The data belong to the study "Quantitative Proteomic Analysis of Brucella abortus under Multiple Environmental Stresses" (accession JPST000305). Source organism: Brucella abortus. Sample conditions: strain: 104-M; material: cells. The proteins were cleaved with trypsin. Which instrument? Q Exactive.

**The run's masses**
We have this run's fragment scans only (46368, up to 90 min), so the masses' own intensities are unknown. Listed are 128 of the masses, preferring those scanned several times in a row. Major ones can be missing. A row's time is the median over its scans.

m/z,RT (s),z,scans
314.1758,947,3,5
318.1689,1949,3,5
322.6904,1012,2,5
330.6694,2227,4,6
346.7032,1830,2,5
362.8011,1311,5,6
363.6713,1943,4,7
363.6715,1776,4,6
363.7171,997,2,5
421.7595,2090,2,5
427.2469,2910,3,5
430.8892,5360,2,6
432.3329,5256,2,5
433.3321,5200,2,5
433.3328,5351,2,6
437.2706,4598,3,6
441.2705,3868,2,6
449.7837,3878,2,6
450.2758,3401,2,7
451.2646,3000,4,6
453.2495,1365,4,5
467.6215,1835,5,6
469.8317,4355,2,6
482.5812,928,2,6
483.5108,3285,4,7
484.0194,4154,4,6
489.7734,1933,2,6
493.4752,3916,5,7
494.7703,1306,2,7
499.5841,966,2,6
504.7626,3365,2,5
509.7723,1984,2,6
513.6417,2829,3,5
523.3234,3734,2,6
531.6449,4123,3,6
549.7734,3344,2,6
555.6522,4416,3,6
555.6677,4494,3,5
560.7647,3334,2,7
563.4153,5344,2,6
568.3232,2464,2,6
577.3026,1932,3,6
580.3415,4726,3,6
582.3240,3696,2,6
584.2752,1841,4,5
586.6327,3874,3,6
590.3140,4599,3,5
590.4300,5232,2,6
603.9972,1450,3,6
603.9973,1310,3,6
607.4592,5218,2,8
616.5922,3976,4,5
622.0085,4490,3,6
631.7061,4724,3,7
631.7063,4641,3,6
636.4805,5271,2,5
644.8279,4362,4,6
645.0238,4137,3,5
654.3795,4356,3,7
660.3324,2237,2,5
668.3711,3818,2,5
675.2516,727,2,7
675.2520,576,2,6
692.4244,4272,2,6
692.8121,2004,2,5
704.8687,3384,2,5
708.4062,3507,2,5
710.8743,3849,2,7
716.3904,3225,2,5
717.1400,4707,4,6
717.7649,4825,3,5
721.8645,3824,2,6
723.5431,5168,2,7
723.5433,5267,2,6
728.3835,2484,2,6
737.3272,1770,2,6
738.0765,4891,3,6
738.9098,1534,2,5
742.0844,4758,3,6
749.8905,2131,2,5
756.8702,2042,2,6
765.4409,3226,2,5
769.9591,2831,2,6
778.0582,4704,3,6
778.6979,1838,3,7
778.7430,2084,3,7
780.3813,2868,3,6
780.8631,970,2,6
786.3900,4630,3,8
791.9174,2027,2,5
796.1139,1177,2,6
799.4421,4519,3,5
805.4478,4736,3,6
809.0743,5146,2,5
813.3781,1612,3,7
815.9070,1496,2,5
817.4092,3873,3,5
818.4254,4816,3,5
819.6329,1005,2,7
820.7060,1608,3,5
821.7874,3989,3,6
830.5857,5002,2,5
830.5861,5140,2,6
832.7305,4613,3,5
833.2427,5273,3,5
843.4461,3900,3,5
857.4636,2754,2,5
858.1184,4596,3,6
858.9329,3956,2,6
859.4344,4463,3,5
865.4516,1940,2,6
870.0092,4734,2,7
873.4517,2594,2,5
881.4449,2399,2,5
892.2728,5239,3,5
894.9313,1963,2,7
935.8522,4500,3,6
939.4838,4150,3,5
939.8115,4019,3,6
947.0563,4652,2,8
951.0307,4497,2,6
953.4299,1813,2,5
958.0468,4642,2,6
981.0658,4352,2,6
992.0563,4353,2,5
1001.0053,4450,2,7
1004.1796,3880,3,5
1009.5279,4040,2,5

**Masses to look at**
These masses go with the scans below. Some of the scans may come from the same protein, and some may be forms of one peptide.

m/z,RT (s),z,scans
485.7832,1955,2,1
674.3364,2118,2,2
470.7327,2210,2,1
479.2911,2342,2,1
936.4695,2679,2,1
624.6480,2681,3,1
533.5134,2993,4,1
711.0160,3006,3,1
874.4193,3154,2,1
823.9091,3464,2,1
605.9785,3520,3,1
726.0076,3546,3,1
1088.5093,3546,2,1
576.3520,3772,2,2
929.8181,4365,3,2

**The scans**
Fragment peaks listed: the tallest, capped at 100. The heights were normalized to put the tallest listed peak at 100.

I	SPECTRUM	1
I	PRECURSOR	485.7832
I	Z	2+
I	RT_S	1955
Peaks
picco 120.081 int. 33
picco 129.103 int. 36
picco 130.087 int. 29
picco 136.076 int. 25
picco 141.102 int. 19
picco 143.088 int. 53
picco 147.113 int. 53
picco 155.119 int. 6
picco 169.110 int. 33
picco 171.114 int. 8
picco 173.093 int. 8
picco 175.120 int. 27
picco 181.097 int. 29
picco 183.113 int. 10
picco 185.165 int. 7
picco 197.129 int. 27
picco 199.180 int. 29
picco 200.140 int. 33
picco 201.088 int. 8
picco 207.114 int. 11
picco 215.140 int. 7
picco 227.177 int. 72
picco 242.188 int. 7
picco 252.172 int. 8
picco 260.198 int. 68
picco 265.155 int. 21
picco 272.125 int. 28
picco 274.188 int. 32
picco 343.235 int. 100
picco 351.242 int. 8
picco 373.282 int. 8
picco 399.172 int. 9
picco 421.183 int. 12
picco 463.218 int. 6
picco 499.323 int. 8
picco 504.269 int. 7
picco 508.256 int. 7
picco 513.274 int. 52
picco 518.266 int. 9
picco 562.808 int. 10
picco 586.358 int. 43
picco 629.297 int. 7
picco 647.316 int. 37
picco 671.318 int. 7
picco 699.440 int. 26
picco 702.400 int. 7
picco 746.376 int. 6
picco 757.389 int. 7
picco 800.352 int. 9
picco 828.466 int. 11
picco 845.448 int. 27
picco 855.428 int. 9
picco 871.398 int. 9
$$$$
Fragment ions:
147.11: y(1)
343.24: y(3)
499.32: y(5)
586.36: y(6)
699.44: y(7)
272.13: b(3)
129.10: y(1)-H2O
130.09: y(1)-NH3
Ranking:
1. AAELSGVPVK [0.99]
Protein: Ribose ABC transporter, permease protein (rbsC-3, Q578Y1)

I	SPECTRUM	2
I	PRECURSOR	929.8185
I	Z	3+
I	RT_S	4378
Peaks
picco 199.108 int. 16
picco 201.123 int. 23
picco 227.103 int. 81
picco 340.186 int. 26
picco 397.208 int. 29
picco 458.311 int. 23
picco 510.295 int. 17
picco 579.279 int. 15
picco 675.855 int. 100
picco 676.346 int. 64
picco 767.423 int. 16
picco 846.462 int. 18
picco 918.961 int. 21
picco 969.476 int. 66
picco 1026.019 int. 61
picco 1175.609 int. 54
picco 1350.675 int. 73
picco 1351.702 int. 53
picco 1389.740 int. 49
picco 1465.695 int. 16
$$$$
Fragment ions:
458.31: y(4)
767.42: y(7)
1350.68: y(12)
675.86: y(12)++
1465.70: y(13)
201.12: a(2)
340.19: internal PEI
397.21: internal PEIG
510.30: internal PEIGI
Ranking:
1. EVPEIGIITDAALDPFTTHGHDGILR [0.60]
Protein: Delta-aminolevulinic acid dehydratase (hemB, Q57DZ2), if the peptide is right

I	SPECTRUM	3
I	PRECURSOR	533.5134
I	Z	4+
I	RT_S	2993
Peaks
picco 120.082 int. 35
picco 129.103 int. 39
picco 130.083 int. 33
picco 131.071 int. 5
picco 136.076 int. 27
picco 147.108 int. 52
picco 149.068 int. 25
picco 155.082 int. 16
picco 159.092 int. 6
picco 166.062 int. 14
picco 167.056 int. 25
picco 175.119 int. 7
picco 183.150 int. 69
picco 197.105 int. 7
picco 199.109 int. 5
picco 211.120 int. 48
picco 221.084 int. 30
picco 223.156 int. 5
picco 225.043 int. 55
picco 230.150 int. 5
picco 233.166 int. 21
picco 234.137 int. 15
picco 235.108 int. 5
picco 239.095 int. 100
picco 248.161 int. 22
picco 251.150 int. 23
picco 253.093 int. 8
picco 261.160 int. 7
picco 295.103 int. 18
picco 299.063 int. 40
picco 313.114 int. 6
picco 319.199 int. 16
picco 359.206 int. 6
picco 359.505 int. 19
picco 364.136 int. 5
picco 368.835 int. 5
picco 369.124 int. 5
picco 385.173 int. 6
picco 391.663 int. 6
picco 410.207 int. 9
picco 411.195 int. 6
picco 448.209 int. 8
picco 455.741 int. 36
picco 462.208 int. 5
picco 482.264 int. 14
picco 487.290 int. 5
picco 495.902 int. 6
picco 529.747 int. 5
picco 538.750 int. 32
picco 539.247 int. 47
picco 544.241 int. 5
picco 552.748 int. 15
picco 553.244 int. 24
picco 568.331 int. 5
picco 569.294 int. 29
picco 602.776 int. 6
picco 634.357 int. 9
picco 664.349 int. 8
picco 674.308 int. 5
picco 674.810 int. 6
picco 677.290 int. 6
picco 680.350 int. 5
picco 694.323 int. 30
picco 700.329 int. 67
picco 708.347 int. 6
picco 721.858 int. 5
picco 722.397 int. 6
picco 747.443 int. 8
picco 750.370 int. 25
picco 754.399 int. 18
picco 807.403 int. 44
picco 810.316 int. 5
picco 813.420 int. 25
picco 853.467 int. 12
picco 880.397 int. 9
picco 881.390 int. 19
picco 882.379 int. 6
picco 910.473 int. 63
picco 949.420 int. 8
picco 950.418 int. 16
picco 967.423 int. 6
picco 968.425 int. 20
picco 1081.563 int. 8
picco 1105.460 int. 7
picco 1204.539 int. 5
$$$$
Fragment ions:
248.16: y(2)
319.20: y(3)
482.26: y(4)
569.29: y(5)
700.33: y(6)
813.42: y(7)
910.47: y(8)
455.74: y(8)++
694.32: b(6)
129.10: y(1)-H2O
230.15: y(2)-H2O
410.21: b(4)-H2O
539.25: b(5)-H2O
677.29: b(6)-NH3
880.40: b(8)-H2O
881.39: b(8)-NH3
967.42: b(9)-H2O
552.75: b(10)-H2O++
553.24: b(10)-NH3++
1204.54: b(11)-NH3
602.78: b(11)-NH3++
120.08: imm(F)
136.08: imm(Y)
Ranking:
1. QALDEHGFSHVPIMSYATK [0.90]
Protein: Delta-aminolevulinic acid dehydratase (hemB, Q57DZ2)

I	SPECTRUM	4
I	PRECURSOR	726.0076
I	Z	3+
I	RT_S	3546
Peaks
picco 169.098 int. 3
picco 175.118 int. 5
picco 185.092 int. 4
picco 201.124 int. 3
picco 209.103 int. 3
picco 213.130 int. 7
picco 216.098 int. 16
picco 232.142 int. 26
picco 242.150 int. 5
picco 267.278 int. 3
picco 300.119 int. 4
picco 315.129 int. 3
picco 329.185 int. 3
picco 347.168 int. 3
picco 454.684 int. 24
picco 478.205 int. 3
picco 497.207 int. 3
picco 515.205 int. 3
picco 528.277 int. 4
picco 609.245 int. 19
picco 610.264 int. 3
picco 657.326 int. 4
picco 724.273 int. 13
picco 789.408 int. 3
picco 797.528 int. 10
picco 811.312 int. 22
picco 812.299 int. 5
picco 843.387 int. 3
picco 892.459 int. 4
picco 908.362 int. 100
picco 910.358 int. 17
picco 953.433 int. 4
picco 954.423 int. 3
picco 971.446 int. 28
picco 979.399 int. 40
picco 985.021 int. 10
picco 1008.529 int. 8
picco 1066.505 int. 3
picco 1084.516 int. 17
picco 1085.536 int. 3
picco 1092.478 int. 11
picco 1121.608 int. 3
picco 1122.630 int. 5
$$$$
Fragment ions:
175.12: y(1)
232.14: y(2)
347.17: y(3)
478.21: y(4)
609.25: y(5)
724.27: y(6)
811.31: y(7)
908.36: y(8)
454.68: y(8)++
979.40: y(9)
1092.48: y(10)
242.15: b(3)
329.19: b(4)
528.28: b(6)
657.33: b(7)
971.45: b(11)
1084.52: b(12)
953.43: b(11)-H2O
954.42: b(11)-NH3
1066.51: b(12)-H2O
169.10: internal AP
185.09: internal PS
201.12: internal LS
216.10: internal SQ
300.12: internal PSD
315.13: internal AGAD
Ranking:
1. GALSQAEAGADIIAPSDMMDGR [0.99]
Protein: Delta-aminolevulinic acid dehydratase (hemB, Q57DZ2)

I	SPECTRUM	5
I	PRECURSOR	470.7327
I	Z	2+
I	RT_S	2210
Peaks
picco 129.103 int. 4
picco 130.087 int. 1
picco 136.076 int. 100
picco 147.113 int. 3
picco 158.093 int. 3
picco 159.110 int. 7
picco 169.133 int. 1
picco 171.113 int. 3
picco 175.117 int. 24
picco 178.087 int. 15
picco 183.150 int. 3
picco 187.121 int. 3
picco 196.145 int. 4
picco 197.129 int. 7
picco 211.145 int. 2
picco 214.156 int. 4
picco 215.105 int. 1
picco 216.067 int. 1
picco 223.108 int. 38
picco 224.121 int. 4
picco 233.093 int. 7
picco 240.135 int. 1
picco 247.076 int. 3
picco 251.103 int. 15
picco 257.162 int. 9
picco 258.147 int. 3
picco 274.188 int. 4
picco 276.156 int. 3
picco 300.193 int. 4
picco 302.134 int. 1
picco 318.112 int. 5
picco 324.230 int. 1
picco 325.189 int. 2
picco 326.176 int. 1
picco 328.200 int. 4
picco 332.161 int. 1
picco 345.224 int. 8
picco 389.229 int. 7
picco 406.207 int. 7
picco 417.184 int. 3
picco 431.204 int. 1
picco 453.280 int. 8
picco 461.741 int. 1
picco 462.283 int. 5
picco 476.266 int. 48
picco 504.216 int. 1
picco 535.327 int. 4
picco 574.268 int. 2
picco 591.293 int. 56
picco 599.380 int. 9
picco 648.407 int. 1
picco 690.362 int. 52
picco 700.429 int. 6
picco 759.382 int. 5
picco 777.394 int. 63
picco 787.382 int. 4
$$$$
Fragment ions:
175.12: y(1)
274.19: y(2)
345.22: y(3)
476.27: y(4)
591.29: y(5)
690.36: y(6)
777.39: y(7)
251.10: b(2)
158.09: y(1)-NH3
257.16: y(2)-NH3
328.20: y(3)-NH3
574.27: y(5)-NH3
759.38: y(7)-H2O
233.09: b(2)-H2O
332.16: b(3)-H2O
223.11: a(2)
171.11: internal AV
215.11: internal VD
247.08: internal DM
302.13: internal SVD
318.11: internal DMA
417.18: internal VDMA
136.08: imm(Y)
Ranking:
1. YSVDMAVR [0.99]
Protein: Delta-aminolevulinic acid dehydratase (hemB, Q57DZ2)

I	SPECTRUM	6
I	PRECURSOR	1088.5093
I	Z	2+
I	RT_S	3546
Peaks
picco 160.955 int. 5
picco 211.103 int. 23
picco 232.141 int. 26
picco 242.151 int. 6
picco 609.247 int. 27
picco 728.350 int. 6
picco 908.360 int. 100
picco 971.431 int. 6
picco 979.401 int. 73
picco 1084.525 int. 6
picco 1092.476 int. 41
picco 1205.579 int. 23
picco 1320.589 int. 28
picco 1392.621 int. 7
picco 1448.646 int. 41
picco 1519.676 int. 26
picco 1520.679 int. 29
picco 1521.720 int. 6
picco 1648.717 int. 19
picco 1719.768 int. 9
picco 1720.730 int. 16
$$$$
The same neutral mass as scan 4, at another charge and at about the same time. Shared peaks include scan 4's b(3), b(11), b(12), y(2), y(5), y(8), y(9) and y(10).
Fragment ions:
232.14: y(2)
609.25: y(5)
908.36: y(8)
979.40: y(9)
1092.48: y(10)
1205.58: y(11)
1320.59: y(12)
1448.65: y(14)
1519.68: y(15)
1648.72: y(16)
1719.77: y(17)
242.15: b(3)
728.35: b(8)
971.43: b(11)
1084.53: b(12)
1520.68: y(15) isotope
Ranking:
1. GALSQAEAGADIIAPSDMMDGR [0.99]
Protein: Delta-aminolevulinic acid dehydratase (hemB, Q57DZ2)

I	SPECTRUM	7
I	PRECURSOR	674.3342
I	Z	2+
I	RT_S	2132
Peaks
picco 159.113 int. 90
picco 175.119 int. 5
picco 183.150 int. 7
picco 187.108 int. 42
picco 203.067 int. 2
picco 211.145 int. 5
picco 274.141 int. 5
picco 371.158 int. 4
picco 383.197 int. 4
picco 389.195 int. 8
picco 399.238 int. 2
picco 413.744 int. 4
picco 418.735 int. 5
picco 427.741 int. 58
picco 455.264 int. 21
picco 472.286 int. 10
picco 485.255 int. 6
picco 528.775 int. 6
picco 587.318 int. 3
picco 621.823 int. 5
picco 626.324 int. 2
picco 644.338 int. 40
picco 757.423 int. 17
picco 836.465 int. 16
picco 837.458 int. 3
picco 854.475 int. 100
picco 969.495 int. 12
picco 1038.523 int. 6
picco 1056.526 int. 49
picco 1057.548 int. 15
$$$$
Fragment ions: none
Ranking: none found

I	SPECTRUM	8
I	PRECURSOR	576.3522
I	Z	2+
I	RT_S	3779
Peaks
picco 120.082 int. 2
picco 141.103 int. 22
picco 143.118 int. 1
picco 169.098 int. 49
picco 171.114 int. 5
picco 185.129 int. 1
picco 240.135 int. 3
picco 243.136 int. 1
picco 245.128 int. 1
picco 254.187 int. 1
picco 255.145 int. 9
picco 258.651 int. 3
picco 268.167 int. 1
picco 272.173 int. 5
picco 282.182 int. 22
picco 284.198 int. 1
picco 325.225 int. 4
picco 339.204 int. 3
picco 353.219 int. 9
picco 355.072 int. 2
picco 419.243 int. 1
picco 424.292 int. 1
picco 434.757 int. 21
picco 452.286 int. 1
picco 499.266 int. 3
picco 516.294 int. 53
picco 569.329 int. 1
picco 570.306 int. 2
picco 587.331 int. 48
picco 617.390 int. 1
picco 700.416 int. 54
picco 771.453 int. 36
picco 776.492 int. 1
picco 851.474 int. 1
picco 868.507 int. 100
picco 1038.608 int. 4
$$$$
Fragment ions:
272.17: y(2)
419.24: y(3)
516.29: y(4)
587.33: y(5)
700.42: y(6)
771.45: y(7)
868.51: y(8)
434.76: y(8)++
1038.61: y(10)
171.11: b(2)
284.20: b(3)
452.29: b(5)
255.15: y(2)-NH3
499.27: y(4)-NH3
570.31: y(5)-NH3
851.47: y(8)-NH3
143.12: a(2)
424.29: a(5)
141.10: internal PA-CO
169.10: internal PA
185.13: internal AI
245.13: internal PF
268.17: internal GIP
282.18: internal IPA
339.20: internal GIPA
353.22: internal PAIA
120.08: imm(F)
Ranking:
1. LGIPAIAPFPR [0.99]
Protein: Delta-aminolevulinic acid dehydratase (hemB, Q57DZ2)

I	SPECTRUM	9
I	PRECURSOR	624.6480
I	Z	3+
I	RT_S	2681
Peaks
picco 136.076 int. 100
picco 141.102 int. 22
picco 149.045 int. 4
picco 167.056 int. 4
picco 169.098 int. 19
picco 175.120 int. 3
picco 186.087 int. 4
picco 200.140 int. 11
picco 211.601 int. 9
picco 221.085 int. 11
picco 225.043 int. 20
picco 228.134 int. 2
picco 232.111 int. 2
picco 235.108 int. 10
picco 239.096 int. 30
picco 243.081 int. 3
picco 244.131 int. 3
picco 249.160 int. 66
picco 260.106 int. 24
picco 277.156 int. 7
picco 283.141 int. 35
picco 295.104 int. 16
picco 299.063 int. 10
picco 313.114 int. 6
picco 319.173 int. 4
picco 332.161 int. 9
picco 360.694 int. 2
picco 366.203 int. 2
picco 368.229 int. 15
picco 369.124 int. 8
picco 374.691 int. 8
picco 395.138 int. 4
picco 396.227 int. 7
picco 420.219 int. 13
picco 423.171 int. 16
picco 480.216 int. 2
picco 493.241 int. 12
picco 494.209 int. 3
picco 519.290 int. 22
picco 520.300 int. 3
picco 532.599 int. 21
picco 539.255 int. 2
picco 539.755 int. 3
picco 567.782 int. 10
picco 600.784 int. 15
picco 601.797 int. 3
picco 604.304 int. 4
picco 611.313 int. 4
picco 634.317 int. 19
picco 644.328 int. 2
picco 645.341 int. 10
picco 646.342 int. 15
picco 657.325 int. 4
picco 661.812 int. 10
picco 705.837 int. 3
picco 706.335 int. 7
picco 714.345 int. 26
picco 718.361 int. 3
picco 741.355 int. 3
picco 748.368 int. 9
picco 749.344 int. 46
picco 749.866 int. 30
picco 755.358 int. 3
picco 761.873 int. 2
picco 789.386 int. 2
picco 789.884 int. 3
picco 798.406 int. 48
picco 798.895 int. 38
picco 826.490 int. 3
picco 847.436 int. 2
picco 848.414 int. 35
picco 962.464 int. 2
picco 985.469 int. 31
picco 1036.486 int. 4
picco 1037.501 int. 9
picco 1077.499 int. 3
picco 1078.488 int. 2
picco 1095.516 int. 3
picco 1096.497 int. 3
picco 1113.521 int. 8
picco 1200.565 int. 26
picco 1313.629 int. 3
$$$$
Fragment ions:
175.12: y(1)
319.17: y(3)
420.22: y(4)
519.29: y(5)
634.32: y(6)
749.34: y(7)
848.41: y(8)
985.47: y(9)
493.24: y(9)++
1113.52: y(10)
1200.57: y(11)
600.78: y(11)++
1313.63: y(12)
657.33: y(12)++
714.35: y(13)++
749.87: y(14)++
798.41: y(15)++
532.60: y(15)+++
277.16: b(2)
1095.52: y(10)-H2O
1096.50: y(10)-NH3
705.84: y(13)-NH3++
741.36: y(14)-NH3++
789.39: y(15)-H2O++
789.88: y(15)-NH3++
718.36: b(13)-NH3++
249.16: a(2)
141.10: internal PA-CO
169.10: internal PA
186.09: internal AN
200.14: internal NI-CO
228.13: internal NI
283.14: internal PAN
396.23: internal LPAN
611.31: internal PANISQ
136.08: imm(Y)
Ranking:
1. YLPANISQHVDDVTGSR [0.99]
Protein: Delta-aminolevulinic acid dehydratase (hemB, Q57DZ2)

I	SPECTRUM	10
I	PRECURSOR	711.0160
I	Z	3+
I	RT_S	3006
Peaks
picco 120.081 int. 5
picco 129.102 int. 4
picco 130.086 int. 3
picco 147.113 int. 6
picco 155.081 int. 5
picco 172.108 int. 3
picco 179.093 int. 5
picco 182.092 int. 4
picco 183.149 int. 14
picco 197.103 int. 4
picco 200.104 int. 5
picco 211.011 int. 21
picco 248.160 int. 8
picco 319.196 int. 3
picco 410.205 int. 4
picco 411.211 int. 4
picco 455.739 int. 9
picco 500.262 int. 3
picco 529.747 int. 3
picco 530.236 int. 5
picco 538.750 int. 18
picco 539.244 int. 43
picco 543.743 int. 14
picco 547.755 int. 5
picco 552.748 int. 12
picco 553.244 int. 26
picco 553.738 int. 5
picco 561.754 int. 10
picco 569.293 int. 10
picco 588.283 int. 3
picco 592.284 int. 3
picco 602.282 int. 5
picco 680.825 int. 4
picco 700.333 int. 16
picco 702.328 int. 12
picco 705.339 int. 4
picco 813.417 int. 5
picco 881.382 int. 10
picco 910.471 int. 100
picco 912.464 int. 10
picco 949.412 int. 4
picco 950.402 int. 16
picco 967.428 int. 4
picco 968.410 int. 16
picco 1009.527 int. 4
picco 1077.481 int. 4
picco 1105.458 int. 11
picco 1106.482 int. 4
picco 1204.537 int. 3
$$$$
The same neutral mass as scan 3, at another charge and at about the same time. Recurring here: scan 3's y(2), y(3), y(5), y(6), y(7), y(8) and y(8)++.
Fragment ions:
147.11: y(1)
248.16: y(2)
319.20: y(3)
569.29: y(5)
700.33: y(6)
813.42: y(7)
910.47: y(8)
455.74: y(8)++
200.10: b(2)
561.75: b(10)++
129.10: y(1)-H2O
130.09: y(1)-NH3
182.09: b(2)-H2O
410.21: b(4)-H2O
539.24: b(5)-H2O
881.38: b(8)-NH3
967.43: b(9)-H2O
968.41: b(9)-NH3
552.75: b(10)-H2O++
553.24: b(10)-NH3++
1204.54: b(11)-NH3
602.28: b(11)-H2O++
172.11: a(2)
705.34: precursor-NH3+++
592.28: internal PIMSY
120.08: imm(F)
Ranking:
1. QALDEHGFSHVPIMSYATK [0.99]
Protein: Delta-aminolevulinic acid dehydratase (hemB, Q57DZ2)

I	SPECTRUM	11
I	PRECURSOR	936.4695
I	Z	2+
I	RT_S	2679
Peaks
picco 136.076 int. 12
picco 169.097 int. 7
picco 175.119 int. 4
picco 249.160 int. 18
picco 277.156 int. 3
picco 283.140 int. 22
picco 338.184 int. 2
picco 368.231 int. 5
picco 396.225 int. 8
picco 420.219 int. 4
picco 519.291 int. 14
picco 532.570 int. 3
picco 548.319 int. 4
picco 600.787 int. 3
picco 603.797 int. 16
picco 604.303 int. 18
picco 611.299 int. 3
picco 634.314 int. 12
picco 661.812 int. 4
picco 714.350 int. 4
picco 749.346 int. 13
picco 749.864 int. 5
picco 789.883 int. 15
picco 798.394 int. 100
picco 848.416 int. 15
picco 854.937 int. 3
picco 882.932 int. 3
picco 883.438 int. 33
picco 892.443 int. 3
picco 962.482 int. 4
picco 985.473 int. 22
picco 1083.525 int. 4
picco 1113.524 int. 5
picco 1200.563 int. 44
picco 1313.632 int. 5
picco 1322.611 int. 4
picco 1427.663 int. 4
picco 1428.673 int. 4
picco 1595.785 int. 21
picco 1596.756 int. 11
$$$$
The same neutral mass as scan 9, in a different charge state and at about the same time. Recurring here: that scan's y(9), y(10), y(11), y(11)++, y(12), y(13)++, y(14)++ and y(15)++.
Fragment ions:
175.12: y(1)
420.22: y(4)
519.29: y(5)
634.31: y(6)
749.35: y(7)
848.42: y(8)
985.47: y(9)
1113.52: y(10)
1200.56: y(11)
600.79: y(11)++
1313.63: y(12)
714.35: y(13)++
749.86: y(14)++
1595.79: y(15)
798.39: y(15)++
854.94: y(16)++
277.16: b(2)
789.88: y(15)-NH3++
611.30: b(11)-NH3++
249.16: a(2)
169.10: internal PA
283.14: internal PAN
396.23: internal LPAN
136.08: imm(Y)
Ranking:
1. YLPANISQHVDDVTGSR [0.99]
Protein: Delta-aminolevulinic acid dehydratase (hemB, Q57DZ2)

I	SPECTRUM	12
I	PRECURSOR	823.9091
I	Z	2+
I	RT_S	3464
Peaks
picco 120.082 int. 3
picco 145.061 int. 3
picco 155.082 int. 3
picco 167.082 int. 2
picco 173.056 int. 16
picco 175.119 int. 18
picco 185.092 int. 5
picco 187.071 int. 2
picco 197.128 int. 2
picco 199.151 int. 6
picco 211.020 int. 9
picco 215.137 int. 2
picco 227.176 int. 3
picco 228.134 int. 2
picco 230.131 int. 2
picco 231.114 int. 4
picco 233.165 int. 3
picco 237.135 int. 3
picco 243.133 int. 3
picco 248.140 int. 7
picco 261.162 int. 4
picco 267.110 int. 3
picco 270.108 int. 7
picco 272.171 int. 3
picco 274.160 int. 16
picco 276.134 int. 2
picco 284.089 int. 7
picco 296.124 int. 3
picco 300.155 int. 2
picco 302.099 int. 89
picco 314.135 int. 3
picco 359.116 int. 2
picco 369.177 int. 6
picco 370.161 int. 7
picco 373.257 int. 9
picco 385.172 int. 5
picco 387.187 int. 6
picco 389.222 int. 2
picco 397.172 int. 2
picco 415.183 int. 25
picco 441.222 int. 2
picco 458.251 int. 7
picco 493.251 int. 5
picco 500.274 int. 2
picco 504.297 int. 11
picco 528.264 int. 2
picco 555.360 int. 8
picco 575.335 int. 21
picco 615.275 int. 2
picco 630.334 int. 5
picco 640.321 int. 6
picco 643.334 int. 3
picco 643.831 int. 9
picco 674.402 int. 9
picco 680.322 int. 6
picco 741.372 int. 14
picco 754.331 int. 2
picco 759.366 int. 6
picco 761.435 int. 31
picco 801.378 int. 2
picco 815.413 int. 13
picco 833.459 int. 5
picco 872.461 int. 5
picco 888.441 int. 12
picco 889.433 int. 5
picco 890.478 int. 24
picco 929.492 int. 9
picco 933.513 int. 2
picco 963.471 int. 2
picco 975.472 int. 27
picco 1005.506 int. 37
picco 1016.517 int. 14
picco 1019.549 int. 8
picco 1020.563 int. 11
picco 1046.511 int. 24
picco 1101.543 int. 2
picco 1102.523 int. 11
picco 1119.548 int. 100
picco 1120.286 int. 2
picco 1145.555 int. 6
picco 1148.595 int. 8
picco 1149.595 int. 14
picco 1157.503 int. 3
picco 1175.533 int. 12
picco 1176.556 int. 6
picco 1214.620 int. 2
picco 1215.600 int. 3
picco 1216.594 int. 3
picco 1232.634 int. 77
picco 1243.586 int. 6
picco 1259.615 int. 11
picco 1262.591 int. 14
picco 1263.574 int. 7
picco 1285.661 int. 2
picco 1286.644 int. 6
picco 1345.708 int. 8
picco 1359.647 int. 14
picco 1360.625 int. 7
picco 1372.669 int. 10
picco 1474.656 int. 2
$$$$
Fragment ions:
175.12: y(1)
373.26: y(3)
504.30: y(4)
575.34: y(5)
674.40: y(6)
761.44: y(7)
890.48: y(8)
1005.51: y(9)
1119.55: y(10)
1232.63: y(11)
1345.71: y(12)
173.06: b(2)
302.10: b(3)
415.18: b(4)
528.26: b(5)
872.46: y(8)-H2O
1101.54: y(10)-H2O
1102.52: y(10)-NH3
1214.62: y(11)-H2O
1215.60: y(11)-NH3
284.09: b(3)-H2O
397.17: b(4)-H2O
145.06: a(2)
387.19: a(4)
500.27: a(5)
187.07: internal GE
227.18: internal IL
228.13: internal LN
243.13: internal EI
300.16: internal GEI
1216.59: y(11)-NH3 isotope
Ranking:
1. DGEILNDESVAMVVR [0.99]
Protein: Delta-aminolevulinic acid dehydratase (hemB, Q57DZ2)
Probable co-eluting peptide: ATDPSEASFTFGNFR [z=2] - b(4) 385.17, y(4) 493.25, y(5) 640.32, y(6) 741.37, y(7) 888.44, y(8) 975.47, y(9) 1046.51, y(13) 1474.66

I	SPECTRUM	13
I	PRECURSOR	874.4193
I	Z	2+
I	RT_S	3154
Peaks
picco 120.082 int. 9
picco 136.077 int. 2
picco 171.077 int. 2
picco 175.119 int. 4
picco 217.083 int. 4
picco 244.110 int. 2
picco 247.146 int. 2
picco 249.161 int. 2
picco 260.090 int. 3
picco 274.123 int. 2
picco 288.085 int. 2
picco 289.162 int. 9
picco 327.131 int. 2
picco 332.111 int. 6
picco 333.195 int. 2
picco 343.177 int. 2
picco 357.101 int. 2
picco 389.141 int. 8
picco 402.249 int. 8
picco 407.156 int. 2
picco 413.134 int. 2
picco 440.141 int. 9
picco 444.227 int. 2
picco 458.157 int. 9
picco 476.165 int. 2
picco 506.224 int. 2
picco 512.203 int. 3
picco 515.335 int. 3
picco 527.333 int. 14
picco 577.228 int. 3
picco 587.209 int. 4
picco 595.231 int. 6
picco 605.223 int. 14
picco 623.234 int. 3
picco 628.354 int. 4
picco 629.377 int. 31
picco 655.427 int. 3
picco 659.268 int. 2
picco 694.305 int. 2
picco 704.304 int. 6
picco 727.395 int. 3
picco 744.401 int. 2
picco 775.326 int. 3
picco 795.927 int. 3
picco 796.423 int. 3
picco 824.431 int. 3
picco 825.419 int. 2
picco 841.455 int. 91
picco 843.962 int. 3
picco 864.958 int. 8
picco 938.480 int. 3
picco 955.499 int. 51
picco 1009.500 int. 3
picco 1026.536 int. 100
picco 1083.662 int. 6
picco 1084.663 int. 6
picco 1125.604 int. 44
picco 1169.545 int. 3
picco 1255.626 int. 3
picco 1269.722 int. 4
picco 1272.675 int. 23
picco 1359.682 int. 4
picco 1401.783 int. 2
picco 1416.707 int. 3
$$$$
Fragment ions:
175.12: y(1)
289.16: y(2)
402.25: y(3)
515.34: y(4)
629.38: y(5)
744.40: y(6)
841.46: y(7)
955.50: y(8)
1026.54: y(9)
1125.60: y(10)
1272.68: y(11)
217.08: b(2)
332.11: b(3)
476.17: b(5)
623.23: b(6)
824.43: y(7)-NH3
938.48: y(8)-NH3
1009.50: y(9)-NH3
458.16: b(5)-H2O
605.22: b(6)-H2O
775.33: b(8)-H2O
247.15: internal FV
260.09: internal DGS
288.09: internal DDG
327.13: internal NPD
407.16: internal DGSF
120.08: imm(F)
Ranking:
1. TDDGSFVANPDNLINR [0.99]
Protein: Delta-aminolevulinic acid dehydratase (hemB, Q57DZ2)

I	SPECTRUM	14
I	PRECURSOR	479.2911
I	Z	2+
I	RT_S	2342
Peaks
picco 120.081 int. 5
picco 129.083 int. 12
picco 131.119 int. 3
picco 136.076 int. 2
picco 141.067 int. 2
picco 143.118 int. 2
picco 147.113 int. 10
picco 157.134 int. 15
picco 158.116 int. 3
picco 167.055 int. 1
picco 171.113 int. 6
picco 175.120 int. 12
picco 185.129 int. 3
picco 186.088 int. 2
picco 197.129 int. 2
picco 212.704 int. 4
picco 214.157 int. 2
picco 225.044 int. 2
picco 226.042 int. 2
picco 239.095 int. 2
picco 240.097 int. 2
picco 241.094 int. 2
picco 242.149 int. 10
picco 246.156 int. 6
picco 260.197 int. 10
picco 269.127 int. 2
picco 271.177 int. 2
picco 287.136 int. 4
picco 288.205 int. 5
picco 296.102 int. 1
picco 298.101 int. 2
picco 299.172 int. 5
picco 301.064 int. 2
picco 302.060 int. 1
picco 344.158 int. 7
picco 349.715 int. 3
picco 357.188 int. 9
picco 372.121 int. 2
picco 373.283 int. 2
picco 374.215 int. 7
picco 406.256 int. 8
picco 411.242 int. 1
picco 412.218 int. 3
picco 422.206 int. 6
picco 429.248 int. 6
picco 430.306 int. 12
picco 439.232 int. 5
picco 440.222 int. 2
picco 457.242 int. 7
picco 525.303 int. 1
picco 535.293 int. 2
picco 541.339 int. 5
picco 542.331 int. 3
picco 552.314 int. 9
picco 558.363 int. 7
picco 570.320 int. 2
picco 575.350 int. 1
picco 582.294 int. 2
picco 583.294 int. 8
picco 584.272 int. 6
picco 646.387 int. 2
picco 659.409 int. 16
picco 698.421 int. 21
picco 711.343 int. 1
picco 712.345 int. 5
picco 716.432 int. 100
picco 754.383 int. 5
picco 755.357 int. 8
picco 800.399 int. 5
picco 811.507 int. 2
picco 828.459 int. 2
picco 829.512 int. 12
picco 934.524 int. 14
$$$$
Fragment ions:
147.11: y(1)
260.20: y(2)
373.28: y(3)
430.31: y(4)
558.36: y(5)
659.41: y(6)
716.43: y(7)
829.51: y(8)
242.15: b(3)
299.17: b(4)
541.34: y(5)-NH3
698.42: y(7)-H2O
349.72: y(7)-H2O++
811.51: y(8)-H2O
406.26: y(8)-H2O++
214.16: a(3)
271.18: a(4)
143.12: internal IG-CO
157.13: internal AI-CO
171.11: internal IG
185.13: internal AI
186.09: internal QG
269.13: internal GTQ-H2O
287.14: internal GTQ
344.16: internal GTQG
Ranking:
1. GAIGTQGLLK [0.99]
Protein: Delta-aminolevulinic acid dehydratase (hemB, Q57DZ2)

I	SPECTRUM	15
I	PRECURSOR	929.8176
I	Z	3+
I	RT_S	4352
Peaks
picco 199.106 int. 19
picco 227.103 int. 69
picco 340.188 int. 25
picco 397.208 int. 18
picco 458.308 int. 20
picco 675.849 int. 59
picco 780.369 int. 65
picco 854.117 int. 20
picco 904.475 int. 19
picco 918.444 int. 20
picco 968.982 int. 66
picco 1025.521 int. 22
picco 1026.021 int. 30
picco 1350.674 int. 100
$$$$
Fragment ions:
458.31: y(4)
904.48: y(8)
675.85: y(12)++
968.98: y(18)++
1025.52: y(19)++
199.11: internal PE-CO
227.10: internal PE
340.19: internal PEI
397.21: internal PEIG
1026.02: y(19)++ isotope
Ranking:
1. EVPEIGIITDAALDPFTTHGHDGILR [0.60]
Protein: Delta-aminolevulinic acid dehydratase (hemB, Q57DZ2), if the peptide is right

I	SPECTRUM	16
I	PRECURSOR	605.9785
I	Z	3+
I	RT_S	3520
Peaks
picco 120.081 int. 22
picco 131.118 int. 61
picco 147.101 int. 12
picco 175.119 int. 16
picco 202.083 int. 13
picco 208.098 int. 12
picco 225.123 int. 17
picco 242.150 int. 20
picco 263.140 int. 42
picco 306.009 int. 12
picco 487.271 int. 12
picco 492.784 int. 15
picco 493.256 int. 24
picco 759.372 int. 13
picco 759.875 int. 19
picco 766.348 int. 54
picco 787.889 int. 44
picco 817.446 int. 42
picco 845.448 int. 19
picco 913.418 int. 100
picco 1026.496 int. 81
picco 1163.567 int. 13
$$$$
Fragment ions:
175.12: y(1)
493.26: y(4)
766.35: y(7)
913.42: y(8)
1026.50: y(9)
1163.57: y(10)
759.37: y(14)++
787.89: y(15)++
242.15: b(2)
225.12: b(2)-NH3
120.08: imm(F)
759.88: y(14)++ isotope
Ranking:
1. LQGPGLSHLFGTDNFGR [0.99]
Protein: Peptide ABC transporter, permease protein (BruAb2_0950, Q576V2)

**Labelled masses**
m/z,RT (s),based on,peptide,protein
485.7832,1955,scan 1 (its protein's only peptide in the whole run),AAELSGVPVK,rbsC-3 (rests on one peptide)
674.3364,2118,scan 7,unlabelled,-
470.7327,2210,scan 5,YSVDMAVR,hemB
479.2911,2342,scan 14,GAIGTQGLLK,hemB
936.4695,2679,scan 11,YLPANISQHVDDVTGSR,hemB
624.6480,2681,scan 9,YLPANISQHVDDVTGSR,hemB
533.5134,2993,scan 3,QALDEHGFSHVPIMSYATK,hemB
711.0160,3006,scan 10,QALDEHGFSHVPIMSYATK,hemB
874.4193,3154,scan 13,TDDGSFVANPDNLINR,hemB
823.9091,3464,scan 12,DGEILNDESVAMVVR,hemB
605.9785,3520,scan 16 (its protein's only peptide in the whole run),LQGPGLSHLFGTDNFGR,"Peptide ABC transporter, permease protein (Q576V2) (rests on one peptide)"
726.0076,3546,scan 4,GALSQAEAGADIIAPSDMMDGR,hemB
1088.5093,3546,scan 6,GALSQAEAGADIIAPSDMMDGR,hemB
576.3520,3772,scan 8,LGIPAIAPFPR,hemB
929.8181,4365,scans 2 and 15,EVPEIGIITDAALDPFTTHGHDGILR (uncertain),"hemB, if the peptide is right"

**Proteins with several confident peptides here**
- Scans 3, 4, 5, 6, 8, 9, 10, 11, 12, 13 and 14: 8 peptides of Delta-aminolevulinic acid dehydratase (hemB, Q57DZ2). These scans cover residues 8-24, 74-81, 89-99, 106-121, 155-191, 197-215 and 226-235 of its 345 residues. Scans 2 and 15 may belong here too.